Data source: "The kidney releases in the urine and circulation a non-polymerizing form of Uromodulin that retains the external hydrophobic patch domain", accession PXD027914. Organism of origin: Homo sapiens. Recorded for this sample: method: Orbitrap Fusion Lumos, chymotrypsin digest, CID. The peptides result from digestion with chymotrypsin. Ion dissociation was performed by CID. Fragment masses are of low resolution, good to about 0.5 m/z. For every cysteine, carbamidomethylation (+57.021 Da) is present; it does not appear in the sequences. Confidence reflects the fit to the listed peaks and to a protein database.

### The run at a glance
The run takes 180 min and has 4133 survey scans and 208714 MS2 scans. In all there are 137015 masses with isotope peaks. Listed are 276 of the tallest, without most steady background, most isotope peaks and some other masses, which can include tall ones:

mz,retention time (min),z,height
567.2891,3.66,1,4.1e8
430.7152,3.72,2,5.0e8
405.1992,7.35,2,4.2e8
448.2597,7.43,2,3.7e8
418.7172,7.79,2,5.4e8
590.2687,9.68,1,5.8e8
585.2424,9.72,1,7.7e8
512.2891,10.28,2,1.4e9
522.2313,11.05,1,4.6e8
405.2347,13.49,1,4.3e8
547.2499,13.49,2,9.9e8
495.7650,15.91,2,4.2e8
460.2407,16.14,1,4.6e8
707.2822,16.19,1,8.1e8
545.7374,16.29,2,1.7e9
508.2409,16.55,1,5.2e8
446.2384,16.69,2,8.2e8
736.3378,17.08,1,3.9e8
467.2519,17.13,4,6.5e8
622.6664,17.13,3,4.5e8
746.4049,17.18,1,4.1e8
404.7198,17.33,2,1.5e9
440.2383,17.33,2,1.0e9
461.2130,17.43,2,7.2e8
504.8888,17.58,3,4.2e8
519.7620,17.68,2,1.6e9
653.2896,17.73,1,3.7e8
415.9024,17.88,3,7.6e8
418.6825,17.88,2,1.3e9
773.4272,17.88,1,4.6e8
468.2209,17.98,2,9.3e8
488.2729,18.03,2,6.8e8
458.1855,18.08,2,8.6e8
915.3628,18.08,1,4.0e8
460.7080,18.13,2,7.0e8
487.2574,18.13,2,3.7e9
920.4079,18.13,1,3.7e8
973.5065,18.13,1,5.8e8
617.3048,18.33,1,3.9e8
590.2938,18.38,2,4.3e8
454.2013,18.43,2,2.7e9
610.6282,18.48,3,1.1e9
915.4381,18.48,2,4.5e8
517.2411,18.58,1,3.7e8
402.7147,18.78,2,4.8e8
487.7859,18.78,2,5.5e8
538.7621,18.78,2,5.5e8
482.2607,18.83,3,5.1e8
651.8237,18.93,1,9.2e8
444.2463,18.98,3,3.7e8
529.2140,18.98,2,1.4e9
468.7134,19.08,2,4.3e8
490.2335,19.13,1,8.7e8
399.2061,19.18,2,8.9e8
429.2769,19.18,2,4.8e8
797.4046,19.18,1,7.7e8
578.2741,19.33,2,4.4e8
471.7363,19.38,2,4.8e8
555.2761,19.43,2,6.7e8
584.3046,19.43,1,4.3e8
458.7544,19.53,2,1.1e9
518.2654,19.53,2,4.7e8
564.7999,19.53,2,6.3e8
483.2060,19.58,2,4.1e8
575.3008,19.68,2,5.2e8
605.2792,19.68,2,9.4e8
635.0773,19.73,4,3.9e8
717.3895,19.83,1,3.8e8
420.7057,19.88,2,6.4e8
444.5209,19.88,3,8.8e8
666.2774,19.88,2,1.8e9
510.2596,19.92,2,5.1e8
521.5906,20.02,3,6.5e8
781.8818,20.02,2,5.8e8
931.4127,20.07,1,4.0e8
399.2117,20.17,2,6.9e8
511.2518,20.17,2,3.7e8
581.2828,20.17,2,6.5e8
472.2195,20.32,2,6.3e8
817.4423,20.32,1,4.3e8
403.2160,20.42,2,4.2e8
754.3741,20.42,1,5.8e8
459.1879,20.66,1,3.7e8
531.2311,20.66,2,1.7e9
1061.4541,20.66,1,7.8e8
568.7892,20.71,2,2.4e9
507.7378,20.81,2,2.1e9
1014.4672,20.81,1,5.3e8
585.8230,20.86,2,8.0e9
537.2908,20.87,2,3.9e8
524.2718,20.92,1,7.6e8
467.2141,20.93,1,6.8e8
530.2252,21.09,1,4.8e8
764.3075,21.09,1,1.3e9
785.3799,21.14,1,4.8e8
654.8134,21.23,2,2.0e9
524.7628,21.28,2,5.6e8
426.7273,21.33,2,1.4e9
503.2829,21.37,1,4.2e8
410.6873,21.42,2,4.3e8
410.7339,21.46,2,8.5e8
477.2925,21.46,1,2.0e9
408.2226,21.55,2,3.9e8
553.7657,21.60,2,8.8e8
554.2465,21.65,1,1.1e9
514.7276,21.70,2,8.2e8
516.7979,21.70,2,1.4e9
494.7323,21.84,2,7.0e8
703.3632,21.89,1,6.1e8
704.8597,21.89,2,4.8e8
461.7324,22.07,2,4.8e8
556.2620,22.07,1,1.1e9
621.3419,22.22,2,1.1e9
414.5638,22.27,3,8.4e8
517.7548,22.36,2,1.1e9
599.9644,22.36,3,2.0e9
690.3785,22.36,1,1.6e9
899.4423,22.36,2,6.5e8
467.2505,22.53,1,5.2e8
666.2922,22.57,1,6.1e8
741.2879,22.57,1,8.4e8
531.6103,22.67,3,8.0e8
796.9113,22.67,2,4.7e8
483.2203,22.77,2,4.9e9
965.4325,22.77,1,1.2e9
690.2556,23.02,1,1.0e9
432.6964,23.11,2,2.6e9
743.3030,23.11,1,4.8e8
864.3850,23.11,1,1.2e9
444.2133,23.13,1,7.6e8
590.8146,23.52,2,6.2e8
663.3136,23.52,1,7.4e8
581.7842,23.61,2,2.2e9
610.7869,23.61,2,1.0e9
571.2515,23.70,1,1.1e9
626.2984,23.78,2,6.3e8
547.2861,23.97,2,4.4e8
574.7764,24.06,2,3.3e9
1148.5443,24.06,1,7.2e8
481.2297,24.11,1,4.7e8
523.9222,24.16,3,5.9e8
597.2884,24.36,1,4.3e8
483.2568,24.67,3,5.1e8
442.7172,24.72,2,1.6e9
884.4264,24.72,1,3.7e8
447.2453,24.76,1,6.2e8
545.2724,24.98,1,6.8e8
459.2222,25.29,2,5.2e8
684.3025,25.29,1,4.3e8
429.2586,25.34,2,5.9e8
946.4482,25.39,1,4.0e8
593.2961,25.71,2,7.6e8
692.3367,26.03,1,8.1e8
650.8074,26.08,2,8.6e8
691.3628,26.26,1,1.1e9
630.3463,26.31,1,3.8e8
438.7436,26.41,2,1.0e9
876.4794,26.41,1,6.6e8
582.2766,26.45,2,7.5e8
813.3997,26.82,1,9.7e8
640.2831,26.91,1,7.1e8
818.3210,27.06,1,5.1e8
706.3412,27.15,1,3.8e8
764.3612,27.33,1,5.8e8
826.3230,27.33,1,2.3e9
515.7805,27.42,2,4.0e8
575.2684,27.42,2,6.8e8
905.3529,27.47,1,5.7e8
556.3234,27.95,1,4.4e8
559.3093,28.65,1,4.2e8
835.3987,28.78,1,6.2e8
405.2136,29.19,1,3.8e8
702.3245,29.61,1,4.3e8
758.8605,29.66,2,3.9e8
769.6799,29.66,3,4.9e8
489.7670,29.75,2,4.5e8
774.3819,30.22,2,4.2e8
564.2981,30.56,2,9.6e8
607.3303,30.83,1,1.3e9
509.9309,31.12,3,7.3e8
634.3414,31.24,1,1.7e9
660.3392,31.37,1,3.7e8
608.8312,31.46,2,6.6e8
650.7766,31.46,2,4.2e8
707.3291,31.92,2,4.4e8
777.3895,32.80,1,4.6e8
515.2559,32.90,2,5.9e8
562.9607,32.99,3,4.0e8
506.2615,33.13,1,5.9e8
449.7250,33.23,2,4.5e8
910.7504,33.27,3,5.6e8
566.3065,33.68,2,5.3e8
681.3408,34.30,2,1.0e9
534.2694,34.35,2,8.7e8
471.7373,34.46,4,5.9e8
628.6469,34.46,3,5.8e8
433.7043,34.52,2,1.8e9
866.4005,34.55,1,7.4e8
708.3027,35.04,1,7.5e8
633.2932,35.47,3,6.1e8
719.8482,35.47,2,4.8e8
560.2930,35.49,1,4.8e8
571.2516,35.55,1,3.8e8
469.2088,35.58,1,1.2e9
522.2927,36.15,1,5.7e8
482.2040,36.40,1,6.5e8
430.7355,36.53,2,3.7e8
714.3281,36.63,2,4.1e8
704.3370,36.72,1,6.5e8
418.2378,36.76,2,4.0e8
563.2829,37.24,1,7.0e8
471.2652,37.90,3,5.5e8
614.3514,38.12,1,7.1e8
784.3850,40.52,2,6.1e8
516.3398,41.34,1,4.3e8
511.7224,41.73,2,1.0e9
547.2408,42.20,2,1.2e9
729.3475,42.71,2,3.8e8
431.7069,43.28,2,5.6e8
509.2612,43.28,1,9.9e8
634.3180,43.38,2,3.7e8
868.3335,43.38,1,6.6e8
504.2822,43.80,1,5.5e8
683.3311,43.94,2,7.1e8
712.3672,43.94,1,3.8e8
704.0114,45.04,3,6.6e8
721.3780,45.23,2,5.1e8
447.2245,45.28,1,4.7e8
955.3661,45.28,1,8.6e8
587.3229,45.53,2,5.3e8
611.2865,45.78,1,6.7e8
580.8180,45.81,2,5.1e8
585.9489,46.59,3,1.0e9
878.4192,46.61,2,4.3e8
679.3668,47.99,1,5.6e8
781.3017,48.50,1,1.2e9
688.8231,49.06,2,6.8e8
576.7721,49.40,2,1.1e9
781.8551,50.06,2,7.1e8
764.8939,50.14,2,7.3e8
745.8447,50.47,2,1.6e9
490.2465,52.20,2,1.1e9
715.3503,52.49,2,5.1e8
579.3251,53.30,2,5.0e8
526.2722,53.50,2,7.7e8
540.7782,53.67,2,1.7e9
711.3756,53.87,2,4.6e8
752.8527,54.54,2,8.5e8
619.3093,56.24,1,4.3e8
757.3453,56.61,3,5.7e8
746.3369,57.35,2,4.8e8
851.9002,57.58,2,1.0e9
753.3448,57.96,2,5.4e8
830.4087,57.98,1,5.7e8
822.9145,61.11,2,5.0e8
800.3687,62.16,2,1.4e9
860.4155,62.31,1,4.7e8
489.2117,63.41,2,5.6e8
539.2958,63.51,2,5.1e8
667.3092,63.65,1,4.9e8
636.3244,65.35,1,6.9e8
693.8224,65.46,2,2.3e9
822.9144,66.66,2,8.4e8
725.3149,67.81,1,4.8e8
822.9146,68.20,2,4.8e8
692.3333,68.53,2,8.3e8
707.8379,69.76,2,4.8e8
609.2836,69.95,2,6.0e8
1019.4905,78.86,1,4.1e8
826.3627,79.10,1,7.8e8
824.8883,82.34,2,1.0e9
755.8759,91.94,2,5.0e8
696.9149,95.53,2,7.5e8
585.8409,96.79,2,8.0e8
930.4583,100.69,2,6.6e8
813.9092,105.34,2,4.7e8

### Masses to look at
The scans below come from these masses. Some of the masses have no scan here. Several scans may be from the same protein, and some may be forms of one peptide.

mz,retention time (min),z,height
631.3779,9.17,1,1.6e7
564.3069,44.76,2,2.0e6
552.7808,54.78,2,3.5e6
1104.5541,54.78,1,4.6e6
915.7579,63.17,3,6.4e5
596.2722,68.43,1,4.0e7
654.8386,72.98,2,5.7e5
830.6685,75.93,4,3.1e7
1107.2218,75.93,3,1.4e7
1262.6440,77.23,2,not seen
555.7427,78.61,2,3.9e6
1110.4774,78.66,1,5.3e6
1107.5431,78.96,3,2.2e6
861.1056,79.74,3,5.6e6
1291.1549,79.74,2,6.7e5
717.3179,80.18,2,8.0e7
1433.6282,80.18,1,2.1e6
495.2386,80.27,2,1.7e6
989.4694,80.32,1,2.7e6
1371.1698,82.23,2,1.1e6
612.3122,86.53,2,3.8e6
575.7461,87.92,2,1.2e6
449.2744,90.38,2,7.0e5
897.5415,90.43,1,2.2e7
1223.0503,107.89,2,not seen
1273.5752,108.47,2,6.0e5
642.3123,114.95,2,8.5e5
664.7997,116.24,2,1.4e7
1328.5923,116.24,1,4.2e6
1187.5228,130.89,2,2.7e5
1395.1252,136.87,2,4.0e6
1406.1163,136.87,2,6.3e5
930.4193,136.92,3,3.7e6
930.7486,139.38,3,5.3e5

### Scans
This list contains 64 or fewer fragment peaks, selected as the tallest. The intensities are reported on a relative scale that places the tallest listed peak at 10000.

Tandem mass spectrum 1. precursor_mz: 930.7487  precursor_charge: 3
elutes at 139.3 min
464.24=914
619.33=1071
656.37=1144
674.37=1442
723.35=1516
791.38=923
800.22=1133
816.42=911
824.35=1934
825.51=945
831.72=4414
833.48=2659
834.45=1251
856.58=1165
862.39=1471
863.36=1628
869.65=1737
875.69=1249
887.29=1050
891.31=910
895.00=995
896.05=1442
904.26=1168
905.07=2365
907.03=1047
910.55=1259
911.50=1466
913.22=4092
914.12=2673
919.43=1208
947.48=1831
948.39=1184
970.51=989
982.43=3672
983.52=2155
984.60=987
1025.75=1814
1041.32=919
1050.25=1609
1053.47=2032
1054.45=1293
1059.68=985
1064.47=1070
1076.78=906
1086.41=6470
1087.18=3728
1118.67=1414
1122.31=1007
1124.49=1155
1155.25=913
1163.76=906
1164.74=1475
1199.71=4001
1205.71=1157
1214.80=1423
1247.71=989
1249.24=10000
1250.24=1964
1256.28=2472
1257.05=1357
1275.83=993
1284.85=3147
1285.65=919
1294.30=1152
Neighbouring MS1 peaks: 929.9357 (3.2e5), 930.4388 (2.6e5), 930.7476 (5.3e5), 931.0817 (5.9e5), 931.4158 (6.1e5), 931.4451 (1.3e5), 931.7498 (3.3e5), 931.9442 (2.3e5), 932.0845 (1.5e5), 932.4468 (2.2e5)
What each peak is:
464.24 → y4
723.35 → y6
824.35 → y7
982.43 → y9
1053.47 → y10
1124.49 → y11
674.37 → b7
947.48 → b9
869.65 → b17++
905.07 → b18++
1214.80 → b24++
656.37 → b7-H2O
1205.71 → b24-H2O++
1284.85 → b26-H2O++
919.43 → a9
825.51 → y7 iso1
948.39 → b9 iso1
983.52 → y9 iso1
1054.45 → y10 iso1
Putative peptide: SQ(deam)TVSAVCLPSASDDFAAGTTCVTTGW
How sure: likely, 80%
Source protein: Chymotrypsinogen A (P00766, Bos taurus), a common contaminant, if the peptide is right

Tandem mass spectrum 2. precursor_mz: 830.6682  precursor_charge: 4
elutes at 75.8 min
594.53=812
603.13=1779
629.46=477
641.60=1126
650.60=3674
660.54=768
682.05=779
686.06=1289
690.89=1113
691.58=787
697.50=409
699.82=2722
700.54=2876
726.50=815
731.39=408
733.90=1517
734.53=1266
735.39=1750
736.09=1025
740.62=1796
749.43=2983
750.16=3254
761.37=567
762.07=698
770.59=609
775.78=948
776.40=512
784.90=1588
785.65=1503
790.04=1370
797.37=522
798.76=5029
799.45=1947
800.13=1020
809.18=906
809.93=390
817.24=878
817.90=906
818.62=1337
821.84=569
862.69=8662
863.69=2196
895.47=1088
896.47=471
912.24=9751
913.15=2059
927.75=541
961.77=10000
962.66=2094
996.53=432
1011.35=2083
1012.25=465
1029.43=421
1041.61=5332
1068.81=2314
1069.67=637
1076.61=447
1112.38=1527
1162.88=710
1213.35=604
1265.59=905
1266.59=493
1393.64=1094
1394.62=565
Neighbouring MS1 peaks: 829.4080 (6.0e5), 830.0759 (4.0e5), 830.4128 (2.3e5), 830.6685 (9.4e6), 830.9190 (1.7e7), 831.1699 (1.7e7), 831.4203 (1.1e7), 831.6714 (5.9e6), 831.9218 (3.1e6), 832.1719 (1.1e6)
What each peak is:
629.46 → y5
1076.61 → y10
603.13 → y11++
660.54 → y12++
733.90 → y13++
862.69 → y16++
912.24 → y17++
961.77 → y18++
1011.35 → y19++
1068.81 → y20++
1112.38 → y21++
1162.88 → y22++
775.78 → y22+++
1213.35 → y23++
809.18 → y23+++
1041.61 → y30+++
895.47 → b9
996.53 → b10
650.60 → b13++
699.82 → b14++
749.43 → b15++
798.76 → b16++
927.75 → b19++
790.04 → b16-H2O++
641.60 → y18+++ or b13-H2O++
896.47 → b9 iso1
Putative peptide: VVTAAHCGVTTSDVVVAGEFDQGSSSEKIQKL
How sure: probable, 90%
Source protein: Chymotrypsinogen A (P00766, Bos taurus), a common contaminant

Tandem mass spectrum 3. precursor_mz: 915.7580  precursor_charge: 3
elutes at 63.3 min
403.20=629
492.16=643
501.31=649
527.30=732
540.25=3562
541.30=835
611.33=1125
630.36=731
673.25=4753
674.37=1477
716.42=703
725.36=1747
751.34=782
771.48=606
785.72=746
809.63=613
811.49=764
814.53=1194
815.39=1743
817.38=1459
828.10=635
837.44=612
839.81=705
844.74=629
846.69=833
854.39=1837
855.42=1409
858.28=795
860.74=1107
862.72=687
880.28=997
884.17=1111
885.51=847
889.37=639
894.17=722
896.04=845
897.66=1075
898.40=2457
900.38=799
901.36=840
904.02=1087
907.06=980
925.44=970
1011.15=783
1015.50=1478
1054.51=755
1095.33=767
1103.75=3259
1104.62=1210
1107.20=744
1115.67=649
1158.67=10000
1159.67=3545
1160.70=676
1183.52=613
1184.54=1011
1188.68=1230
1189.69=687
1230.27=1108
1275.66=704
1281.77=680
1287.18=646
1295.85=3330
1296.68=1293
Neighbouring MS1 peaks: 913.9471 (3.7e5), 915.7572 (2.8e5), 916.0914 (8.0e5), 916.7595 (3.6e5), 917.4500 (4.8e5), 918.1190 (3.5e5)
What each peak is:
540.25 → y4
611.33 → y5
725.36 → y6
854.39 → y7
925.44 → y8
1054.51 → y9
1183.52 → y10
1115.67 → y20++
771.48 → b7
1188.68 → b11
1275.66 → b12
846.69 → b16++
1011.15 → b19++
1103.75 → b21++
1230.27 → b23++
1295.85 → b24++
811.49 → b8-NH3
673.25 → b13-H2O++ or b13-NH3++
541.30 → y4 iso1
1189.69 → b11 iso1
Putative peptide: SSLVEVRGTCVSSAEEEAENAPRMH
How sure: confident, 99%
Source protein: Ephrin type-A receptor 7 (EPHA7, Q15375)

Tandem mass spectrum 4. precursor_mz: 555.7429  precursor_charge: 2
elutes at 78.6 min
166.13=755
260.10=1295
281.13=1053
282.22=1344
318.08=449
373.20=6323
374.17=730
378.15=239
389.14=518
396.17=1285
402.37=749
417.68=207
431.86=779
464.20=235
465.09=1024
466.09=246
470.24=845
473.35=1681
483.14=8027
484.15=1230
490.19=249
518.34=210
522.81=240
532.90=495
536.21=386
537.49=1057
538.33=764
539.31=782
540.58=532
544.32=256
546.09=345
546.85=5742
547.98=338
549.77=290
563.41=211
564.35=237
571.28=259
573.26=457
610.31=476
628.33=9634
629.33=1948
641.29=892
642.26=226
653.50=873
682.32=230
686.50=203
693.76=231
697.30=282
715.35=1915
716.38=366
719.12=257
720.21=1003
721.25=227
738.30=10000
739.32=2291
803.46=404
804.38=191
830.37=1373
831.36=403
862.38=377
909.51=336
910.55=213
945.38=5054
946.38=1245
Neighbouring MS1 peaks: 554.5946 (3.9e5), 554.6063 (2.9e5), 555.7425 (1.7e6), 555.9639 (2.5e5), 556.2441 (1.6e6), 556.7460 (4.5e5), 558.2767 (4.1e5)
What each peak is:
166.13 → y1
281.13 → y2
396.17 → y3
483.14 → y4
641.29 → y6
738.30 → y7
260.10 → b2
373.20 → b3
470.24 → b4
628.33 → b6
715.35 → b7
830.37 → b8
945.38 → b9
378.15 → y3-H2O
465.09 → y4-H2O
536.21 → y5-H2O
720.21 → y7-H2O
539.31 → b5-H2O
610.31 → b6-H2O
697.30 → b7-H2O
546.85 → precursor-H2O++
374.17 → b3 iso1
466.09 → y4-H2O iso1
484.15 → y4 iso1
629.33 → b6 iso1
642.26 → y6 iso1
716.38 → b7 iso1
721.25 → y7-H2O iso1
739.32 → y7 iso1
831.36 → b8 iso1
946.38 → b9 iso1
Putative peptide: VCLPSASDDF
How sure: confident, 99%
Source protein: Chymotrypsinogen A (P00766, Bos taurus), a common contaminant

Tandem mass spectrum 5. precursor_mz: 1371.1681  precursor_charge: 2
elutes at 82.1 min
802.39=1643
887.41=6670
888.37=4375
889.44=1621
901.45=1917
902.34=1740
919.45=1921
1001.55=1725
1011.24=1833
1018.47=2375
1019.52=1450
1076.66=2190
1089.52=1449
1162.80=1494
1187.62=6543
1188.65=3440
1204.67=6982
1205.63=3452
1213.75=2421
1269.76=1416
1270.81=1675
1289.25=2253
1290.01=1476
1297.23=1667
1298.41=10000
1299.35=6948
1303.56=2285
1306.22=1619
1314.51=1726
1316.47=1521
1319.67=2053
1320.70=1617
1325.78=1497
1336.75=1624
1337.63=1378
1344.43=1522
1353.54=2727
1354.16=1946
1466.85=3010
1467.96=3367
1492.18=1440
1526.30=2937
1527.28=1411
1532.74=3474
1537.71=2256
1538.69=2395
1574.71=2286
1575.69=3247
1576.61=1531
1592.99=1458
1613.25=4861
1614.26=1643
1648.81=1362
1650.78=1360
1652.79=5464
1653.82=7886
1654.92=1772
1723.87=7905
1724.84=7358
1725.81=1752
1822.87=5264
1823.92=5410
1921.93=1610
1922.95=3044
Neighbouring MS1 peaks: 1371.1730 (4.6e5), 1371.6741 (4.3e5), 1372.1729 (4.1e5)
Compared with scan 2, this peptide measures about 578.32 Da lighter. Shared peaks include that scan's y10, y19++ and y22++.
What each peak is:
1076.66 → y10
1204.67 → y11
1319.67 → y12
1466.85 → y13
1652.79 → y15
1723.87 → y16
1822.87 → y17
1921.93 → y18
1011.24 → y19++
1162.80 → y22++
919.45 → b9
1018.47 → b10
1089.52 → b11
1537.71 → b15
1001.55 → y9-H2O
1187.62 → y11-NH3
802.39 → b8-H2O
901.45 → b9-H2O
1648.81 → b16-NH3
1188.65 → y11-NH3 iso1
1205.63 → y11 iso1
1320.70 → y12 iso1
1467.96 → y13 iso1
1538.69 → b15 iso1
1724.84 → y16 iso1
1823.92 → y17 iso1
Putative peptide: CGVTTSDVVVAGEFDQGSSSEKIQKL
How sure: probable, 90%
Source protein: Chymotrypsinogen A (P00766, Bos taurus), a common contaminant

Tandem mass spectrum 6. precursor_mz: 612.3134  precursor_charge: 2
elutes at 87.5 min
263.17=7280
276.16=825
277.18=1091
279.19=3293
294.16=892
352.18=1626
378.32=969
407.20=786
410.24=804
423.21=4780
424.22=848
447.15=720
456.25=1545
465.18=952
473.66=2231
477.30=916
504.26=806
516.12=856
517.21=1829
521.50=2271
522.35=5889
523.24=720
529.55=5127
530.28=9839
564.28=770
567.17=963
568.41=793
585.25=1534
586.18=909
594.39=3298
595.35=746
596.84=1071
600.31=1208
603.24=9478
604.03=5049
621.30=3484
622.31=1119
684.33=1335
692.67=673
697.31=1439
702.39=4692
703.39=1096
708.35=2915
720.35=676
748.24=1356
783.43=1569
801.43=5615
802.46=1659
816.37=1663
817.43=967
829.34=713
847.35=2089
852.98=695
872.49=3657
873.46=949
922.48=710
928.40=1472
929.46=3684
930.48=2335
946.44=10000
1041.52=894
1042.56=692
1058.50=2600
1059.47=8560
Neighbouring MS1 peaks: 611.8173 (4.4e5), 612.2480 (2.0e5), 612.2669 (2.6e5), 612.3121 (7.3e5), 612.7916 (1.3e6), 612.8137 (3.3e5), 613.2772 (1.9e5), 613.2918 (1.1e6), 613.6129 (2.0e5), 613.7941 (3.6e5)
What each peak is:
352.18 → y3
423.21 → y4
522.35 → y5
621.30 → y6
720.35 → y7
922.48 → y9
504.26 → b5
702.39 → b7
801.43 → b8
872.49 → b9
929.46 → b10
1058.50 → b11
585.25 → b6-H2O
684.33 → b7-H2O
783.43 → b8-H2O
424.22 → y4 iso1
523.24 → y5 iso1
622.31 → y6 iso1
703.39 → b7 iso1
802.46 → b8 iso1
873.46 → b9 iso1
930.48 → b10 iso1
Putative peptide: VTTSDVVVAGEF
How sure: confident, 99%
Source protein: Chymotrypsinogen A (P00766, Bos taurus), a common contaminant

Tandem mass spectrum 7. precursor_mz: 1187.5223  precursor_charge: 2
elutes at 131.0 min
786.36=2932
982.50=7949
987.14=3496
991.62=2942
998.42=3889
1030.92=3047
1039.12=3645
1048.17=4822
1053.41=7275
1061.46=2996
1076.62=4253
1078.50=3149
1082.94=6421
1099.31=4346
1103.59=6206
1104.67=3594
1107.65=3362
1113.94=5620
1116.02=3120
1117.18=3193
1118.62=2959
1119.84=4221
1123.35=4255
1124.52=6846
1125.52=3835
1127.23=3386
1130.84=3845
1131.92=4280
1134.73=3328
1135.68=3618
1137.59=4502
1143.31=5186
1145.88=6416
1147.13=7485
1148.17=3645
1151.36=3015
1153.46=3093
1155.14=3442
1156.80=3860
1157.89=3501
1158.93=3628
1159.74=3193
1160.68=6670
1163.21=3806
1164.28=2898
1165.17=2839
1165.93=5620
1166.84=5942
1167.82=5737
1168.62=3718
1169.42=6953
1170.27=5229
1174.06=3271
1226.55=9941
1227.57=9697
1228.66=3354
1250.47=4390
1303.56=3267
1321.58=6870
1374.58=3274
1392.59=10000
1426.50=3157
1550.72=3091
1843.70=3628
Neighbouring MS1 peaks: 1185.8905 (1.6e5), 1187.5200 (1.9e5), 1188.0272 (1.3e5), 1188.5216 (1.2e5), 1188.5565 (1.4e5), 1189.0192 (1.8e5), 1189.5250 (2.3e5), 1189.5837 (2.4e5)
What each peak is:
982.50 → y9
1053.41 → y10
1124.52 → y11
1843.70 → y18
786.36 → b8
1103.59 → b11
1250.47 → b12
1321.58 → b13
1392.59 → b14
1550.72 → b16
1104.67 → b11 iso1
1125.52 → y11 iso1
Putative peptide: SAVCLPSASDDFAAGTTCVTTGW
How sure: probable, 90%
Source protein: Chymotrypsinogen A (P00766, Bos taurus), a common contaminant

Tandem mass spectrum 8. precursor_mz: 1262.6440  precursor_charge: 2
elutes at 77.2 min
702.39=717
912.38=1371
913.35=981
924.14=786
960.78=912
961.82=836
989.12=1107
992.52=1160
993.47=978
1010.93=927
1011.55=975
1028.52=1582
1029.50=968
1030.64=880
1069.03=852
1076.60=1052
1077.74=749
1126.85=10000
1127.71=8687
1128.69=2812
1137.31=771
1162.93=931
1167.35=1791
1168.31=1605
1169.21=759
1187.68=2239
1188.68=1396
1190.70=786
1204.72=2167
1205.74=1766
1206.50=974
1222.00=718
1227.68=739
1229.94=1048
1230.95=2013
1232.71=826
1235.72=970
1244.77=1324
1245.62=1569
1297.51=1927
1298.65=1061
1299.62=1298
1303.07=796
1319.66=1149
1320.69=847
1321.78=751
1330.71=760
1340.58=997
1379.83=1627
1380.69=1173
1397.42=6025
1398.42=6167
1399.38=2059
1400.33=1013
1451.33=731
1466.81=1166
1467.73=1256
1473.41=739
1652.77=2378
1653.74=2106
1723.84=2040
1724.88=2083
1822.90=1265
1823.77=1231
Compared with scan 5, the neutral mass is about 217.05 Da lighter. Recurring here: that scan's y10, y11, y12, y13, y15, y16, y17 and y19++. Moved by the same mass: that scan's b9 to 702.39 (b7 here).
What each peak is:
1076.60 → y10
1204.72 → y11
1319.66 → y12
1466.81 → y13
1652.77 → y15
1723.84 → y16
1822.90 → y17
1010.93 → y19++
702.39 → b7
1069.03 → b21++ or y20++
1187.68 → b12-H2O or y11-NH3
1077.74 → y10 iso1
1205.74 → y11 iso1
1467.73 → y13 iso1
1653.74 → y15 iso1
1724.88 → y16 iso1
1823.77 → y17 iso1
Putative peptide: VTTSDVVVAGEFDQGSSSEKIQKL
How sure: probable, 90%
Source protein: Chymotrypsinogen A (P00766, Bos taurus), a common contaminant

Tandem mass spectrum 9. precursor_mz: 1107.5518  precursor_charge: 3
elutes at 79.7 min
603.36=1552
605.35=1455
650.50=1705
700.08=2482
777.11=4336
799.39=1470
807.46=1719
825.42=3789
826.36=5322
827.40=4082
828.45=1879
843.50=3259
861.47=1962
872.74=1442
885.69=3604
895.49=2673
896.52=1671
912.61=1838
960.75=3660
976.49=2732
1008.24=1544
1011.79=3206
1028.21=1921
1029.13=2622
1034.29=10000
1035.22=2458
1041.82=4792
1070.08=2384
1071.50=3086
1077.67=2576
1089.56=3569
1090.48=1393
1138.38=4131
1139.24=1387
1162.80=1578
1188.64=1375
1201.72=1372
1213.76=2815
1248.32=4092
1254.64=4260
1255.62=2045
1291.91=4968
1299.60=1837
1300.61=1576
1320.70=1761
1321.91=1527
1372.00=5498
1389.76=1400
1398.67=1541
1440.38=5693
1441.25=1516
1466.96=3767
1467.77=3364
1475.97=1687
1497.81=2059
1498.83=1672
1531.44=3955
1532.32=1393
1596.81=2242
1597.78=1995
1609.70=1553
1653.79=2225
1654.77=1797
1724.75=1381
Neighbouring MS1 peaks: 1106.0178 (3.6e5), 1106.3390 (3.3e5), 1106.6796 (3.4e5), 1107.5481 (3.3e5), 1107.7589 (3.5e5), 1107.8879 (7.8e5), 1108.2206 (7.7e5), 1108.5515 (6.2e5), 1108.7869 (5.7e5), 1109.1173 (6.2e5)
Relative to scan 2, the neutral mass is about 0.99 Da heavier. The peaks in common include scan 2's b9, b13++, b14++, y17++, y19++, y23++ and y30+++.
What each peak is:
1077.67 → y10
1320.70 → y12
1653.79 → y15
912.61 → y17++
1011.79 → y19++
1213.76 → y23++
1291.91 → y25++
1372.00 → y26++
1440.38 → y27++
960.75 → y27+++
1475.97 → y28++
1041.82 → y30+++
895.49 → b9
1299.60 → b13
650.50 → b13++
1398.67 → b14
700.08 → b14++
1497.81 → b15
1466.96 → b29++
1531.44 → b30++
1188.64 → y11-NH3
825.42 → b17-H2O++
1596.81 → y14 or b16
1724.75 → y16 or b18
896.52 → b9 iso1
1300.61 → b13 iso1
1498.83 → b15 iso1
1654.77 → y15 iso1
Putative peptide: VVTAAHCGVTTSDVVVAGEFDQGSSSEKIQ(deam)KL
How sure: likely, 75%
Other candidates: VVTAAHCGVTTSDVVVAGEFDQ(deam)GSSSEKIQKL (unlikely, 15%)
Source protein: Chymotrypsinogen A (P00766, Bos taurus), a common contaminant

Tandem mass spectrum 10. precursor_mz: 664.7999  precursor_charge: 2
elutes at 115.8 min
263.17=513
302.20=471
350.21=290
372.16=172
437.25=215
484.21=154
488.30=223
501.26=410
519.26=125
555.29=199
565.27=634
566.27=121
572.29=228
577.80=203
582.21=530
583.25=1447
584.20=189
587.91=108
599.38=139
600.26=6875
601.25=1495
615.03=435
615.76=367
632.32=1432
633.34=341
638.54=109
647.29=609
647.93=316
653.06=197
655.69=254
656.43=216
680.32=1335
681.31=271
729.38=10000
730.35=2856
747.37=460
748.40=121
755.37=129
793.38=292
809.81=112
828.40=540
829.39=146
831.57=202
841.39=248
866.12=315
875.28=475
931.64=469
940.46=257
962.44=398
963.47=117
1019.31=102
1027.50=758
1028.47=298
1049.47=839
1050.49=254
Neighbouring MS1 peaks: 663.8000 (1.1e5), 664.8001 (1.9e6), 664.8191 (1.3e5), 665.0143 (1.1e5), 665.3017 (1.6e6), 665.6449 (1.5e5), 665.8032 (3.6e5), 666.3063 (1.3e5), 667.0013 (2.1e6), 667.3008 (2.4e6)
What each peak is:
302.20 → y2
488.30 → y3
632.32 → y5
729.38 → y6
828.40 → y7
501.26 → b5
600.26 → b6
841.39 → b9
1027.50 → b10
484.21 → b5-NH3
582.21 → b6-H2O
583.25 → b6-NH3
680.32 → b7-NH3
572.29 → a6
584.20 → b6-NH3 iso1
601.25 → b6 iso1
633.34 → y5 iso1
681.31 → b7-NH3 iso1
730.35 → y6 iso1
829.39 → y7 iso1
Putative peptide: NGEEAVPGSWPW
How sure: confident, 99%
Source protein: Chymotrypsinogen A (P00766, Bos taurus), a common contaminant

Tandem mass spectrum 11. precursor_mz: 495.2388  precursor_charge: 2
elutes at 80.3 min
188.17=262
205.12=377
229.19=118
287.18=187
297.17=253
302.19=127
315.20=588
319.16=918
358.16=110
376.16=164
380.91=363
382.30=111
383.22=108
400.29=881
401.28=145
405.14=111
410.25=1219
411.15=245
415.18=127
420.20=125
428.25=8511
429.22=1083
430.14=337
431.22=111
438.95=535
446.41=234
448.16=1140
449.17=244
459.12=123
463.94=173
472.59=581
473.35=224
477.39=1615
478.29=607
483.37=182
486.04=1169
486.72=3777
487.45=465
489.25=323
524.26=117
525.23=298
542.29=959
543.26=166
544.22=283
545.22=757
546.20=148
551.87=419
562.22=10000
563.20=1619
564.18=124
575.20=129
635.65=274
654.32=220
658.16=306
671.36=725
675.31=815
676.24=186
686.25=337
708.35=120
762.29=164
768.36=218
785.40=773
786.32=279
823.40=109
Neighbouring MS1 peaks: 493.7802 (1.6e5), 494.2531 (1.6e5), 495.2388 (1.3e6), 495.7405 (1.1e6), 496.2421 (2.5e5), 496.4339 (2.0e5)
What each peak is:
205.12 → y1
319.16 → y2
448.16 → y3
562.22 → y4
675.31 → y5
315.20 → b4
428.25 → b5
542.29 → b6
671.36 → b7
785.40 → b8
544.22 → y4-H2O
545.22 → y4-NH3
297.17 → b4-H2O
410.25 → b5-H2O
525.23 → b6-NH3
654.32 → b7-NH3
768.36 → b8-NH3
400.29 → a5
486.72 → precursor-H2O++
411.15 → b5-H2O iso1
429.22 → b5 iso1
449.17 → y3 iso1
543.26 → b6 iso1
546.20 → y4-NH3 iso1
563.20 → y4 iso1
676.24 → y5 iso1
786.32 → b8 iso1
Putative peptide: GGSLINENW
How sure: confident, 99%
Source protein: Chymotrypsinogen A (P00766, Bos taurus), a common contaminant

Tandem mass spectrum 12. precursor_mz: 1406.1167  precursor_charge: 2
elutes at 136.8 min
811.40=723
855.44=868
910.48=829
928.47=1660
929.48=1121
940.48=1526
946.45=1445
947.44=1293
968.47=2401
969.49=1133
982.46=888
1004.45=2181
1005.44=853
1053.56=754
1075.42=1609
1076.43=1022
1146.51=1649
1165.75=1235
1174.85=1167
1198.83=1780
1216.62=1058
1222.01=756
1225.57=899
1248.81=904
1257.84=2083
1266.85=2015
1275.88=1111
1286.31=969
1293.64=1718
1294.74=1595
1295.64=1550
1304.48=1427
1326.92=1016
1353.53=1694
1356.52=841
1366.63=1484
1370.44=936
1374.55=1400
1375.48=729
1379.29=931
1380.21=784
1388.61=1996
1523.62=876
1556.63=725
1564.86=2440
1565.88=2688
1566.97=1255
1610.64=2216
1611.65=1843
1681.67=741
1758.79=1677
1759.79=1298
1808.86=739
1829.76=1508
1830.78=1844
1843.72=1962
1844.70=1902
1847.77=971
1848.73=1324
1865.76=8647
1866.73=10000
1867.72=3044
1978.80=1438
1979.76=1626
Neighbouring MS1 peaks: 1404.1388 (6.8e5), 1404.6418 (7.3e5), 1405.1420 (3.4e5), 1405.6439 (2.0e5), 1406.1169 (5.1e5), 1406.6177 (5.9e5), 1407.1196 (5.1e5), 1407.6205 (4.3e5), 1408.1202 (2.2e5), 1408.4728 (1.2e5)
What each peak is: none
Putative peptide: no confident match

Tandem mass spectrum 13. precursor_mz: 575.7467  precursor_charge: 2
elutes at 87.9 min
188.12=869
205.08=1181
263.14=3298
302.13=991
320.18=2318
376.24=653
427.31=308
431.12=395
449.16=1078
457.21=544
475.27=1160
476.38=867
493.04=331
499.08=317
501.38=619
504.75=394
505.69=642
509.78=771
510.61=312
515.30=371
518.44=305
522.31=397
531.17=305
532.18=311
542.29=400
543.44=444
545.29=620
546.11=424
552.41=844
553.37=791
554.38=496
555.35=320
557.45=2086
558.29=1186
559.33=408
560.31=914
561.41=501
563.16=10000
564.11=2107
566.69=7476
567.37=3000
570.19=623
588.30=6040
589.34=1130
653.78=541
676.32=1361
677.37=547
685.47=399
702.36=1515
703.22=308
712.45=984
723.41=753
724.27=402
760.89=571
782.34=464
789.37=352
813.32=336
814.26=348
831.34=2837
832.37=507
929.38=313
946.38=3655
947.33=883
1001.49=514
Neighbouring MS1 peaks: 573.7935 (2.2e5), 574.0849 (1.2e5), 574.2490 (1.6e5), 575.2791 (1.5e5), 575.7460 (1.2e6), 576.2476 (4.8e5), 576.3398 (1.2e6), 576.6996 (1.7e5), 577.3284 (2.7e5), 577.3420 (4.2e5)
What each peak is:
205.08 → y1
320.18 → y2
449.16 → y3
563.16 → y4
676.32 → y5
789.37 → y6
475.27 → b5
588.30 → b6
702.36 → b7
831.34 → b8
946.38 → b9
188.12 → y1-NH3
302.13 → y2-H2O
431.12 → y3-H2O
545.29 → y4-H2O
457.21 → b5-H2O
570.19 → b6-H2O
813.32 → b8-H2O
814.26 → b8-NH3
929.38 → b9-NH3
560.31 → a6
566.69 → precursor-H2O++
564.11 → y4 iso1
589.34 → b6 iso1
677.37 → y5 iso1
703.22 → b7 iso1
832.37 → b8 iso1
947.33 → b9 iso1
Putative peptide: CGGSLINEN(deam)W
How sure: confident, 99%
Source protein: Chymotrypsinogen A (P00766, Bos taurus), a common contaminant

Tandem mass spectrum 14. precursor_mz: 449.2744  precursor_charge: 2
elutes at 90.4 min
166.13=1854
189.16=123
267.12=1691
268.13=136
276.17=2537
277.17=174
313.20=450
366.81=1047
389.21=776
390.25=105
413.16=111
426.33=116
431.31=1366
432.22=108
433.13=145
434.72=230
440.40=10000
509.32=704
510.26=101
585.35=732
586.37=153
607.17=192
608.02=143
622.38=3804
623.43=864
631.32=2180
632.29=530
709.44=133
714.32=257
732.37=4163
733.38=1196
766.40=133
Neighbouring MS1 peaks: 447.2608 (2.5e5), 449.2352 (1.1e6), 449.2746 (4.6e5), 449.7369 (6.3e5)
What each peak is:
189.16 → y2
276.17 → y3
389.21 → y4
585.35 → y6
313.20 → b3
509.32 → b5
622.38 → b6
709.44 → b7
766.40 → b8
440.40 → precursor-H2O++
390.25 → y4 iso1
510.26 → b5 iso1
586.37 → y6 iso1
623.43 → b6 iso1
Putative peptide: AIQPVLSGL
How sure: confident, 99%
Source protein: Chymotrypsinogen A (P00766, Bos taurus), a common contaminant

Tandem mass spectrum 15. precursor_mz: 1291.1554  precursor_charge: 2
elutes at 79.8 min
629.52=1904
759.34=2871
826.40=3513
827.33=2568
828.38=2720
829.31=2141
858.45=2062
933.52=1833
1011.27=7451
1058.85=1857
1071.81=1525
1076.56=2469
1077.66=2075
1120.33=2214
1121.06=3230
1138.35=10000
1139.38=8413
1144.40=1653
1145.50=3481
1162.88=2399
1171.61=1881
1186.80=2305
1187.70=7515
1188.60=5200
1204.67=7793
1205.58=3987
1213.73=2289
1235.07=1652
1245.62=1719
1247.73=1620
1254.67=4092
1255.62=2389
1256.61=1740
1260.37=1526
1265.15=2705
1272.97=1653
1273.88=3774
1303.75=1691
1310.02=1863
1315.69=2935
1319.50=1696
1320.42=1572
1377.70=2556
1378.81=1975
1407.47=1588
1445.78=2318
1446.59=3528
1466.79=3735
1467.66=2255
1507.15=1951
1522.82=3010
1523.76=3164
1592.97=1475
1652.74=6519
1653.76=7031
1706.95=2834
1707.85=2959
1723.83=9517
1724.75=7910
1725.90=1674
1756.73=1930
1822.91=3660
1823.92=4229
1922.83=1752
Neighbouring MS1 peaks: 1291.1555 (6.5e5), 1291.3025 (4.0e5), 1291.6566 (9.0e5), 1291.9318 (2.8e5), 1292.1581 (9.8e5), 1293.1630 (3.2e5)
Relative to scan 8, the neutral mass is about 57.02 Da heavier. Recurring here: scan 8's y10, y11, y13, y15, y16, y17 and y19++. Moved by the same mass: scan 8's b7 to 759.34 (b8 here).
What each peak is:
629.52 → y5
1076.56 → y10
1204.67 → y11
1466.79 → y13
1652.74 → y15
1723.83 → y16
1822.91 → y17
1011.27 → y19++
759.34 → b8
858.45 → b9
1377.70 → b14
828.38 → y7-NH3
1077.66 → y10 iso1
1205.58 → y11 iso1
1378.81 → b14 iso1
1467.66 → y13 iso1
1653.76 → y15 iso1
1724.75 → y16 iso1
1823.92 → y17 iso1
Putative peptide: GVTTSDVVVAGEFDQGSSSEKIQKL
How sure: probable, 90%
Source protein: Chymotrypsinogen A (P00766, Bos taurus), a common contaminant

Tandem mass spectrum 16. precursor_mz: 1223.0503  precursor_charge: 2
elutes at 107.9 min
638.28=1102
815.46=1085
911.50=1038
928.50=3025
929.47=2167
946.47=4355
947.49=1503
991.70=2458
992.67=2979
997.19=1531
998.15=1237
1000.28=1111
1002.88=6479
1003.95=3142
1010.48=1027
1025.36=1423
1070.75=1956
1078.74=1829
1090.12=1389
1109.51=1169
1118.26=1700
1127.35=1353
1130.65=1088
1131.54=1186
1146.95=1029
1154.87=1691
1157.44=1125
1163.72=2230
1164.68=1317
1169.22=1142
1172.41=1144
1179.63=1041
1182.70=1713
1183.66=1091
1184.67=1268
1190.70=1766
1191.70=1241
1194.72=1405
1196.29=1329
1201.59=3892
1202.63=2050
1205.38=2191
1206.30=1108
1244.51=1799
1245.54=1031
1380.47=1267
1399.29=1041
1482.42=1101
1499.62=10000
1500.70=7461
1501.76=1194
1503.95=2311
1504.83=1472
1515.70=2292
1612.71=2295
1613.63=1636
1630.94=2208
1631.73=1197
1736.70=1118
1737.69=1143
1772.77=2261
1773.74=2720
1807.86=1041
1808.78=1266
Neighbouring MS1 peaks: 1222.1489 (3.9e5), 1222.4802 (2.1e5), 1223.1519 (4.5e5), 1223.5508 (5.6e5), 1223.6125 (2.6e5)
What each peak is:
638.28 → y6
1157.44 → y11
1244.51 → y12
1499.62 → y15
1612.71 → y16
1772.77 → y17
946.47 → b9
1130.65 → b11
1201.59 → b12
1736.70 → b17
1807.86 → b18
815.46 → b8-H2O
928.50 → b9-H2O
947.49 → b9 iso1
1202.63 → b12 iso1
1245.54 → y12 iso1
1500.70 → y15 iso1
1613.63 → y16 iso1
1737.69 → b17 iso1
1773.74 → y17 iso1
1808.78 → b18 iso1
Putative peptide: SQTVSAVCLPSASDDFAAGTTCVT
How sure: probable, 90%
Source protein: Chymotrypsinogen A (P00766, Bos taurus), a common contaminant

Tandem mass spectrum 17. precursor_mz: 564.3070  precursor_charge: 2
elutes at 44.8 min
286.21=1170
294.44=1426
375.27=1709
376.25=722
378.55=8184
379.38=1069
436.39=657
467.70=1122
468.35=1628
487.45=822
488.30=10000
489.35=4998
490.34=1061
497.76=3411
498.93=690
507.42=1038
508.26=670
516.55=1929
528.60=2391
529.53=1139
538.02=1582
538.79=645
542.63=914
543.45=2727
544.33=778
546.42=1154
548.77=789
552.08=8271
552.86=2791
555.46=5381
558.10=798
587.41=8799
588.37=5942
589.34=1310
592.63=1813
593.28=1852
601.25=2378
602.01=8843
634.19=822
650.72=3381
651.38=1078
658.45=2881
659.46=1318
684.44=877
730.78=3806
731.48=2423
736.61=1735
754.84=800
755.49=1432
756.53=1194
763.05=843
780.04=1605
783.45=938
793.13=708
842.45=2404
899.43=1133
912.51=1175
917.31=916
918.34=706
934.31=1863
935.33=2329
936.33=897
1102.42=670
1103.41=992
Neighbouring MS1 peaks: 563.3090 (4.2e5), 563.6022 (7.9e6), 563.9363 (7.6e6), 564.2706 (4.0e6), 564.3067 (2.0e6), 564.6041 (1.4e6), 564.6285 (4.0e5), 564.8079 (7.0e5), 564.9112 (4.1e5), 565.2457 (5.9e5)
What each peak is:
286.21 → y3
684.44 → y6
783.45 → y7
912.51 → y8
507.42 → y9++
842.45 → b7
899.43 → b8
555.46 → precursor-H2O++
Putative peptide: NTEVREIGPL
How sure: probable, 90%
Source protein: Ephrin type-A receptor 7 (EPHA7, Q15375) (or a close relative)

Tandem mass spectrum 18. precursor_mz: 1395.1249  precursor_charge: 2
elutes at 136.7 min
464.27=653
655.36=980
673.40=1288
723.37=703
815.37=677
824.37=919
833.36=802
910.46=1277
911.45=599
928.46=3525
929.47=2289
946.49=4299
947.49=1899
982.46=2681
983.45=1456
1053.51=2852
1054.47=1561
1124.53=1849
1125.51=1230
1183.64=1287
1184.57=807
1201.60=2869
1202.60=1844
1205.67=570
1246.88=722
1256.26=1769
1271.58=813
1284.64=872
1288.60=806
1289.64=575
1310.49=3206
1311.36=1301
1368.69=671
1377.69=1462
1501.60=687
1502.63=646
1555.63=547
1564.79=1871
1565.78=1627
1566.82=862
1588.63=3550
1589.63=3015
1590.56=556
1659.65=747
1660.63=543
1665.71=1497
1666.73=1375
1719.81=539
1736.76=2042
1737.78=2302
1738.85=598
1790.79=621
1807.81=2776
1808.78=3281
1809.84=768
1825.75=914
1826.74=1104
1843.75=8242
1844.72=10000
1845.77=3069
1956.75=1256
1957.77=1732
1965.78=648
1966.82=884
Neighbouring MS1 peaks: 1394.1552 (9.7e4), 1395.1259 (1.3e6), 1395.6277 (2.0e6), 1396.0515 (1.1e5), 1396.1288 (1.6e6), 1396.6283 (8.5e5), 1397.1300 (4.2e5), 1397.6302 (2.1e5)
Compared with scan 16, the neutral mass is about 344.15 Da heavier. Shared peaks include that scan's b9, b12, b17 and b18. Moved by the same mass: that scan's y6 to 982.46 (y9 here), y12 to 1588.63 (y15 here), y15 to 1843.75 (y18 here), y16 to 1956.75 (y19 here).
What each peak is:
464.27 → y4
723.37 → y6
824.37 → y7
982.46 → y9
1053.51 → y10
1124.53 → y11
1271.58 → y12
1588.63 → y15
1659.65 → y16
1843.75 → y18
1956.75 → y19
673.40 → b7
833.36 → b8
946.49 → b9
1201.60 → b12
1288.60 → b13
1665.71 → b16
1736.76 → b17
1807.81 → b18
1965.78 → b20
1368.69 → y13-H2O
1825.75 → y18-H2O
655.36 → b7-H2O
815.37 → b8-H2O
928.46 → b9-H2O
1183.64 → b12-H2O
1719.81 → b17-NH3
1790.79 → b18-NH3
947.49 → b9 iso1
983.45 → y9 iso1
1054.47 → y10 iso1
1125.51 → y11 iso1
1202.60 → b12 iso1
1289.64 → b13 iso1
1589.63 → y15 iso1
1660.63 → y16 iso1
1666.73 → b16 iso1
1737.78 → b17 iso1
1808.78 → b18 iso1
1826.74 → y18-H2O iso1
1844.72 → y18 iso1
1957.77 → y19 iso1
1966.82 → b20 iso1
Putative peptide: SQTVSAVCLPSASDDFAAGTTCVTTGW
How sure: confident, 99%
Source protein: Chymotrypsinogen A (P00766, Bos taurus), a common contaminant

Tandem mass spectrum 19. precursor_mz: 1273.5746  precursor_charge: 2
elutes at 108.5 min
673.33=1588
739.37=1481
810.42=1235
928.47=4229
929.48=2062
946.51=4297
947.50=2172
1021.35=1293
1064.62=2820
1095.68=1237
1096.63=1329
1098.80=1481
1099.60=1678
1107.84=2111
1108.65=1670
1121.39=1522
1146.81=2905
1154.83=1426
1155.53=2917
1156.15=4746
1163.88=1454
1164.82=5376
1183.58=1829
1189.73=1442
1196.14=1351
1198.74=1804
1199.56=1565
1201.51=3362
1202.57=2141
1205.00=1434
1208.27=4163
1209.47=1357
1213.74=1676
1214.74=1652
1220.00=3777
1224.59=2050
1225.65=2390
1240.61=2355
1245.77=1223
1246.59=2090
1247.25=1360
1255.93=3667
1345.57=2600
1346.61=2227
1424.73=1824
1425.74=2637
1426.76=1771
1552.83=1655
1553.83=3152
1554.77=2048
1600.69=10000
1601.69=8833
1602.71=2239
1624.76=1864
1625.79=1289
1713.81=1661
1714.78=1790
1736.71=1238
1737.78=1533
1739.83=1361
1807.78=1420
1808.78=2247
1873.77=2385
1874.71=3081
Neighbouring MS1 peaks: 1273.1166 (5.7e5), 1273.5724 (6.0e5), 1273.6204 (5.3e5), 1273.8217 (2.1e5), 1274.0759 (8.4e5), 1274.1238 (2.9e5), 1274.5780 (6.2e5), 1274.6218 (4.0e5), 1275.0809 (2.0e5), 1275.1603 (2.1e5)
Against scan 16, this peptide measures about 101.05 Da heavier. Recurring here: scan 16's b9, b12, b17 and b18. Shifted by that mass: that scan's y6 to 739.37 (y7 here), y12 to 1345.57 (y13 here), y15 to 1600.69 (y16 here), y16 to 1713.81 (y17 here), y17 to 1873.77 (y18 here).
What each peak is:
739.37 → y7
810.42 → y8
1345.57 → y13
1600.69 → y16
1713.81 → y17
1873.77 → y18
673.33 → b7
946.51 → b9
1201.51 → b12
1736.71 → b17
1807.78 → b18
928.47 → b9-H2O
1183.58 → b12-H2O
947.50 → b9 iso1
1202.57 → b12 iso1
1346.61 → y13 iso1
1601.69 → y16 iso1
1714.78 → y17 iso1
1737.78 → b17 iso1
1874.71 → y18 iso1
Putative peptide: SQTVSAVCLPSASDDFAAGTTCVTT
How sure: probable, 90%
Source protein: Chymotrypsinogen A (P00766, Bos taurus), a common contaminant

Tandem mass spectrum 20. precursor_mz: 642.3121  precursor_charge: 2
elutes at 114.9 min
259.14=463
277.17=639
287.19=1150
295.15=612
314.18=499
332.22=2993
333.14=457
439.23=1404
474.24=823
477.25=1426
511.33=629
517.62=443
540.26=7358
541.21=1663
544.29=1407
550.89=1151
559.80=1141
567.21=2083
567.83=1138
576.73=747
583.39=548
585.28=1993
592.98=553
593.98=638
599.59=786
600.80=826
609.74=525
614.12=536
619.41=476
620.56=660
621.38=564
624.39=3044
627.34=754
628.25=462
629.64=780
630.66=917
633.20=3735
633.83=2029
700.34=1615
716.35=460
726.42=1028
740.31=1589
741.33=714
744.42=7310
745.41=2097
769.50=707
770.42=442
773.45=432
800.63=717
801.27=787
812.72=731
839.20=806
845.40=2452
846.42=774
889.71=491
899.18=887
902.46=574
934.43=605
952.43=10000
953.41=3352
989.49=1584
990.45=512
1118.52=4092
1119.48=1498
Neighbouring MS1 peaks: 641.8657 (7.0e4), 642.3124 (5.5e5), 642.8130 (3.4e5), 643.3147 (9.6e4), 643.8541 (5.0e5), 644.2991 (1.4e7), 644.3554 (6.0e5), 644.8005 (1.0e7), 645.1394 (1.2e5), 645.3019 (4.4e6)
What each peak is:
295.15 → y2
439.23 → y4
540.26 → y5
740.31 → y7
952.43 → y9
332.22 → b3
544.29 → b5
744.42 → b7
845.40 → b8
902.46 → b9
989.49 → b10
1118.52 → b11
277.17 → y2-H2O
934.43 → y9-H2O
314.18 → b3-H2O
627.34 → b6-H2O
726.42 → b7-H2O
633.20 → precursor-H2O++
541.21 → y5 iso1
741.33 → y7 iso1
745.41 → b7 iso1
846.42 → b8 iso1
953.41 → y9 iso1
990.45 → b10 iso1
1119.48 → b11 iso1
Putative peptide: AIFPDTVTGSEF
How sure: confident, 99%
Source protein: Ephrin type-A receptor 7 (EPHA7, Q15375)

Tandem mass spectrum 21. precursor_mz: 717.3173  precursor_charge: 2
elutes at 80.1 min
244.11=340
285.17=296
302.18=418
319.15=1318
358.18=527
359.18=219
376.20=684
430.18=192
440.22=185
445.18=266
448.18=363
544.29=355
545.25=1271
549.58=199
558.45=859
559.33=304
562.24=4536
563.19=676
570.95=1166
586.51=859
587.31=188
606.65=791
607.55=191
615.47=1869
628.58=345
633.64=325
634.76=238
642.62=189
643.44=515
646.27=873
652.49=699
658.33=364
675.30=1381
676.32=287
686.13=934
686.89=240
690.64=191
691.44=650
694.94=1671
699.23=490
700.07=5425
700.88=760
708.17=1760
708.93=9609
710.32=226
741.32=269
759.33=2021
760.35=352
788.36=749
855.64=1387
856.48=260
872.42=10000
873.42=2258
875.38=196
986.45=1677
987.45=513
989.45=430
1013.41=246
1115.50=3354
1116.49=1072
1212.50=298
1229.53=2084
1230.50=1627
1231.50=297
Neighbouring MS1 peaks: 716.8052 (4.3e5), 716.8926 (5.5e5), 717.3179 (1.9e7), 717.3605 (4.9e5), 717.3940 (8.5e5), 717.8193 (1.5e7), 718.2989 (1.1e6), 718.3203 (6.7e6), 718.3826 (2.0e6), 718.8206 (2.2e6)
Relative to scan 11, this peptide measures about 444.16 Da heavier. The peaks in common include that scan's y2, y3, y4 and y5. Shifted by that mass: scan 11's b4 to 759.33 (b7 here), b5 to 872.42 (b8 here), b6 to 986.45 (b9 here), b7 to 1115.50 (b10 here), b8 to 1229.53 (b11 here).
What each peak is:
319.15 → y2
448.18 → y3
562.24 → y4
675.30 → y5
788.36 → y6
989.45 → y9
285.17 → b2
445.18 → b3
646.27 → b6
759.33 → b7
872.42 → b8
986.45 → b9
1115.50 → b10
558.45 → b10++
1229.53 → b11
615.47 → b11++
302.18 → y2-NH3
430.18 → y3-H2O
544.29 → y4-H2O
545.25 → y4-NH3
658.33 → y5-NH3
741.32 → b7-H2O
1212.50 → b11-NH3
708.17 → precursor-H2O++
563.19 → y4 iso1
676.32 → y5 iso1
760.35 → b7 iso1
873.42 → b8 iso1
987.45 → b9 iso1
1116.49 → b10 iso1
1230.50 → b11 iso1
Putative peptide: HFCGGSLINENW
How sure: confident, 99%
Source protein: Chymotrypsinogen A (P00766, Bos taurus), a common contaminant

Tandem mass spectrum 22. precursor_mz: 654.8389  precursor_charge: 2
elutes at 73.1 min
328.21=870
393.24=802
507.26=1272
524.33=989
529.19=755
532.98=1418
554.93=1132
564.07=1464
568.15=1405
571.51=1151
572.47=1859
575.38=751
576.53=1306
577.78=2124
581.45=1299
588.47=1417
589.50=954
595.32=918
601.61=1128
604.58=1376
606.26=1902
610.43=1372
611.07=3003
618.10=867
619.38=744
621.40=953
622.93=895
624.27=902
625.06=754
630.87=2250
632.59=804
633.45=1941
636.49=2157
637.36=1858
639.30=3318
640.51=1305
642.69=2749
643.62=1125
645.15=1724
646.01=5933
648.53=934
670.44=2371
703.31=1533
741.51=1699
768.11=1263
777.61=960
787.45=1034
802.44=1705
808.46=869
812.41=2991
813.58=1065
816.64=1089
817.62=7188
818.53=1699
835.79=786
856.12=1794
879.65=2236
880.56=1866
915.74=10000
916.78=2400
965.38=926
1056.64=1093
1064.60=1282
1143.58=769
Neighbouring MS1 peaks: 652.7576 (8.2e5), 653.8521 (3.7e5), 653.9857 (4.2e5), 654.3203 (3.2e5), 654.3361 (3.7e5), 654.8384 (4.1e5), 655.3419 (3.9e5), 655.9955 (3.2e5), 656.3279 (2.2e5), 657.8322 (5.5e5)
What each peak is:
568.15 → y5
639.30 → y6
670.44 → b6
741.51 → b7
812.41 → b8
1056.64 → b10
1143.58 → b11
646.01 → precursor-H2O++
813.58 → b8 iso1
Putative peptide: VKIDTIAADESF
How sure: possible, 55%
Other candidates: LKVDTIAADESF (unlikely, 30%)
Source protein: Ephrin type-A receptor 7 (EPHA7, Q15375) (or a close relative), if the peptide is right

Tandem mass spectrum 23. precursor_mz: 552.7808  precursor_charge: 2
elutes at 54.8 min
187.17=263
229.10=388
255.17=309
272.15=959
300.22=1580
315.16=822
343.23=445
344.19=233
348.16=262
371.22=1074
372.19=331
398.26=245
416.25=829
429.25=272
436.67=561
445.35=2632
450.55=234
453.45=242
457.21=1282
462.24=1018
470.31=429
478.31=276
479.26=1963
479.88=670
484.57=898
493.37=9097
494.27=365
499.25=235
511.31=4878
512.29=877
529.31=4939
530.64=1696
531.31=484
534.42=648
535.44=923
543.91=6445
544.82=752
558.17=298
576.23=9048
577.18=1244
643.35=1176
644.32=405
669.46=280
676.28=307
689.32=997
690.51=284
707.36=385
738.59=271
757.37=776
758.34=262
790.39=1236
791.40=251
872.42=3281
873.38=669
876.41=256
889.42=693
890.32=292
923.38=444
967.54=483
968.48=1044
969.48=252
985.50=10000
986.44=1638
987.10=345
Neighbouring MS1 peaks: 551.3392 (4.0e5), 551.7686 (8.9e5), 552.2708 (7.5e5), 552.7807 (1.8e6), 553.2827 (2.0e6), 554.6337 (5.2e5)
What each peak is:
348.16 → y3
462.24 → y4
576.23 → y5
689.32 → y6
790.39 → y7
315.16 → b3
416.25 → b4
529.31 → b5
643.35 → b6
757.37 → b7
872.42 → b8
985.50 → b9
558.17 → y5-H2O
398.26 → b4-H2O
511.31 → b5-H2O
967.54 → b9-H2O
968.48 → b9-NH3
543.91 → precursor-H2O++
577.18 → y5 iso1
644.32 → b6 iso1
690.51 → y6 iso1
758.34 → b7 iso1
791.40 → y7 iso1
873.38 → b8 iso1
969.48 → b9-NH3 iso1
986.44 → b9 iso1
Putative peptide: NSLTINNDIT
How sure: confident, 99%
Source protein: Chymotrypsinogen A (P00766, Bos taurus), a common contaminant

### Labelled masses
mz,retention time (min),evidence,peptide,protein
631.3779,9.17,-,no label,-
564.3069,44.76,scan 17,NTEVREIGPL,EPHA7 (or a close relative)
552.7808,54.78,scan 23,NSLTINNDIT,"Chymotrypsinogen A (P00766) of Bos taurus, a contaminant"
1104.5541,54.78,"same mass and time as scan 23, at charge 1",NSLTINNDIT,"Chymotrypsinogen A (P00766) of Bos taurus, a contaminant"
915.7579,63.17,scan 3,SSLVEVRGTCVSSAEEEAENAPRMH,EPHA7
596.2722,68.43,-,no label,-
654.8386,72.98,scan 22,VKIDTIAADESF (uncertain),"EPHA7 (or a close relative), if the peptide is right"
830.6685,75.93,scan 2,VVTAAHCGVTTSDVVVAGEFDQGSSSEKIQKL,"Chymotrypsinogen A (P00766) of Bos taurus, a contaminant"
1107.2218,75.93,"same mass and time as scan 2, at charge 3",VVTAAHCGVTTSDVVVAGEFDQGSSSEKIQKL,"Chymotrypsinogen A (P00766) of Bos taurus, a contaminant"
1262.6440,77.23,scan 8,VTTSDVVVAGEFDQGSSSEKIQKL,"Chymotrypsinogen A (P00766) of Bos taurus, a contaminant"
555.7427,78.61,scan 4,VCLPSASDDF,"Chymotrypsinogen A (P00766) of Bos taurus, a contaminant"
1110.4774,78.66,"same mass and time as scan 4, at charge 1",VCLPSASDDF,"Chymotrypsinogen A (P00766) of Bos taurus, a contaminant"
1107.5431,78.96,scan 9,VVTAAHCGVTTSDVVVAGEFDQGSSSEKIQ(deam)KL (site uncertain),"Chymotrypsinogen A (P00766) of Bos taurus, a contaminant"
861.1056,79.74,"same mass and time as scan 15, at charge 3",GVTTSDVVVAGEFDQGSSSEKIQKL,"Chymotrypsinogen A (P00766) of Bos taurus, a contaminant"
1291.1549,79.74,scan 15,GVTTSDVVVAGEFDQGSSSEKIQKL,"Chymotrypsinogen A (P00766) of Bos taurus, a contaminant"
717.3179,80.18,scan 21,HFCGGSLINENW,"Chymotrypsinogen A (P00766) of Bos taurus, a contaminant"
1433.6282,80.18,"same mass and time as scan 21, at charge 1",HFCGGSLINENW,"Chymotrypsinogen A (P00766) of Bos taurus, a contaminant"
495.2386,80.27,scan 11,GGSLINENW,"Chymotrypsinogen A (P00766) of Bos taurus, a contaminant"
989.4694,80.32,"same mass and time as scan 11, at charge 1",GGSLINENW,"Chymotrypsinogen A (P00766) of Bos taurus, a contaminant"
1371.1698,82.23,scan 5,CGVTTSDVVVAGEFDQGSSSEKIQKL,"Chymotrypsinogen A (P00766) of Bos taurus, a contaminant"
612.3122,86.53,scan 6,VTTSDVVVAGEF,"Chymotrypsinogen A (P00766) of Bos taurus, a contaminant"
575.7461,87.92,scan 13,CGGSLINEN(deam)W,"Chymotrypsinogen A (P00766) of Bos taurus, a contaminant"
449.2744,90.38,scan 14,AIQPVLSGL,"Chymotrypsinogen A (P00766) of Bos taurus, a contaminant"
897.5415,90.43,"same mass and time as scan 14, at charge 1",AIQPVLSGL,"Chymotrypsinogen A (P00766) of Bos taurus, a contaminant"
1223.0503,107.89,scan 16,SQTVSAVCLPSASDDFAAGTTCVT,"Chymotrypsinogen A (P00766) of Bos taurus, a contaminant"
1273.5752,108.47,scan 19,SQTVSAVCLPSASDDFAAGTTCVTT,"Chymotrypsinogen A (P00766) of Bos taurus, a contaminant"
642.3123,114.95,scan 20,AIFPDTVTGSEF,EPHA7
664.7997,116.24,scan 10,NGEEAVPGSWPW,"Chymotrypsinogen A (P00766) of Bos taurus, a contaminant"
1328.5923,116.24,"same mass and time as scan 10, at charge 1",NGEEAVPGSWPW,"Chymotrypsinogen A (P00766) of Bos taurus, a contaminant"
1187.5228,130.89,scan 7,SAVCLPSASDDFAAGTTCVTTGW,"Chymotrypsinogen A (P00766) of Bos taurus, a contaminant"
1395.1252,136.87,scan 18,SQTVSAVCLPSASDDFAAGTTCVTTGW,"Chymotrypsinogen A (P00766) of Bos taurus, a contaminant"
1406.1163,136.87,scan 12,no label,-
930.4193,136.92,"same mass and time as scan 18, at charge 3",SQTVSAVCLPSASDDFAAGTTCVTTGW,"Chymotrypsinogen A (P00766) of Bos taurus, a contaminant"
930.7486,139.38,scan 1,SQ(deam)TVSAVCLPSASDDFAAGTTCVTTGW (uncertain),"Chymotrypsinogen A (P00766) of Bos taurus, a contaminant, if the peptide is right"

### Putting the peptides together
- Scans 2, 4, 5, 6, 7, 8, 9, 10, 11, 13, 14, 15, 16, 18, 19, 21 and 23: 16 peptides of Chymotrypsinogen A (P00766, Bos taurus), a common contaminant. These scans cover residues 5-13, 18-29, 40-83, 95-104 and 115-141 of its 245 residues. Scan 1 may belong here too.
- Scans 3, 17 and 20: 3 peptides of Ephrin type-A receptor 7 (EPHA7, Q15375). These scans cover residues 168-177 and 213-249 of its 998 residues. 1 of the peptides could also come from a close relative. Scan 22 may belong here too.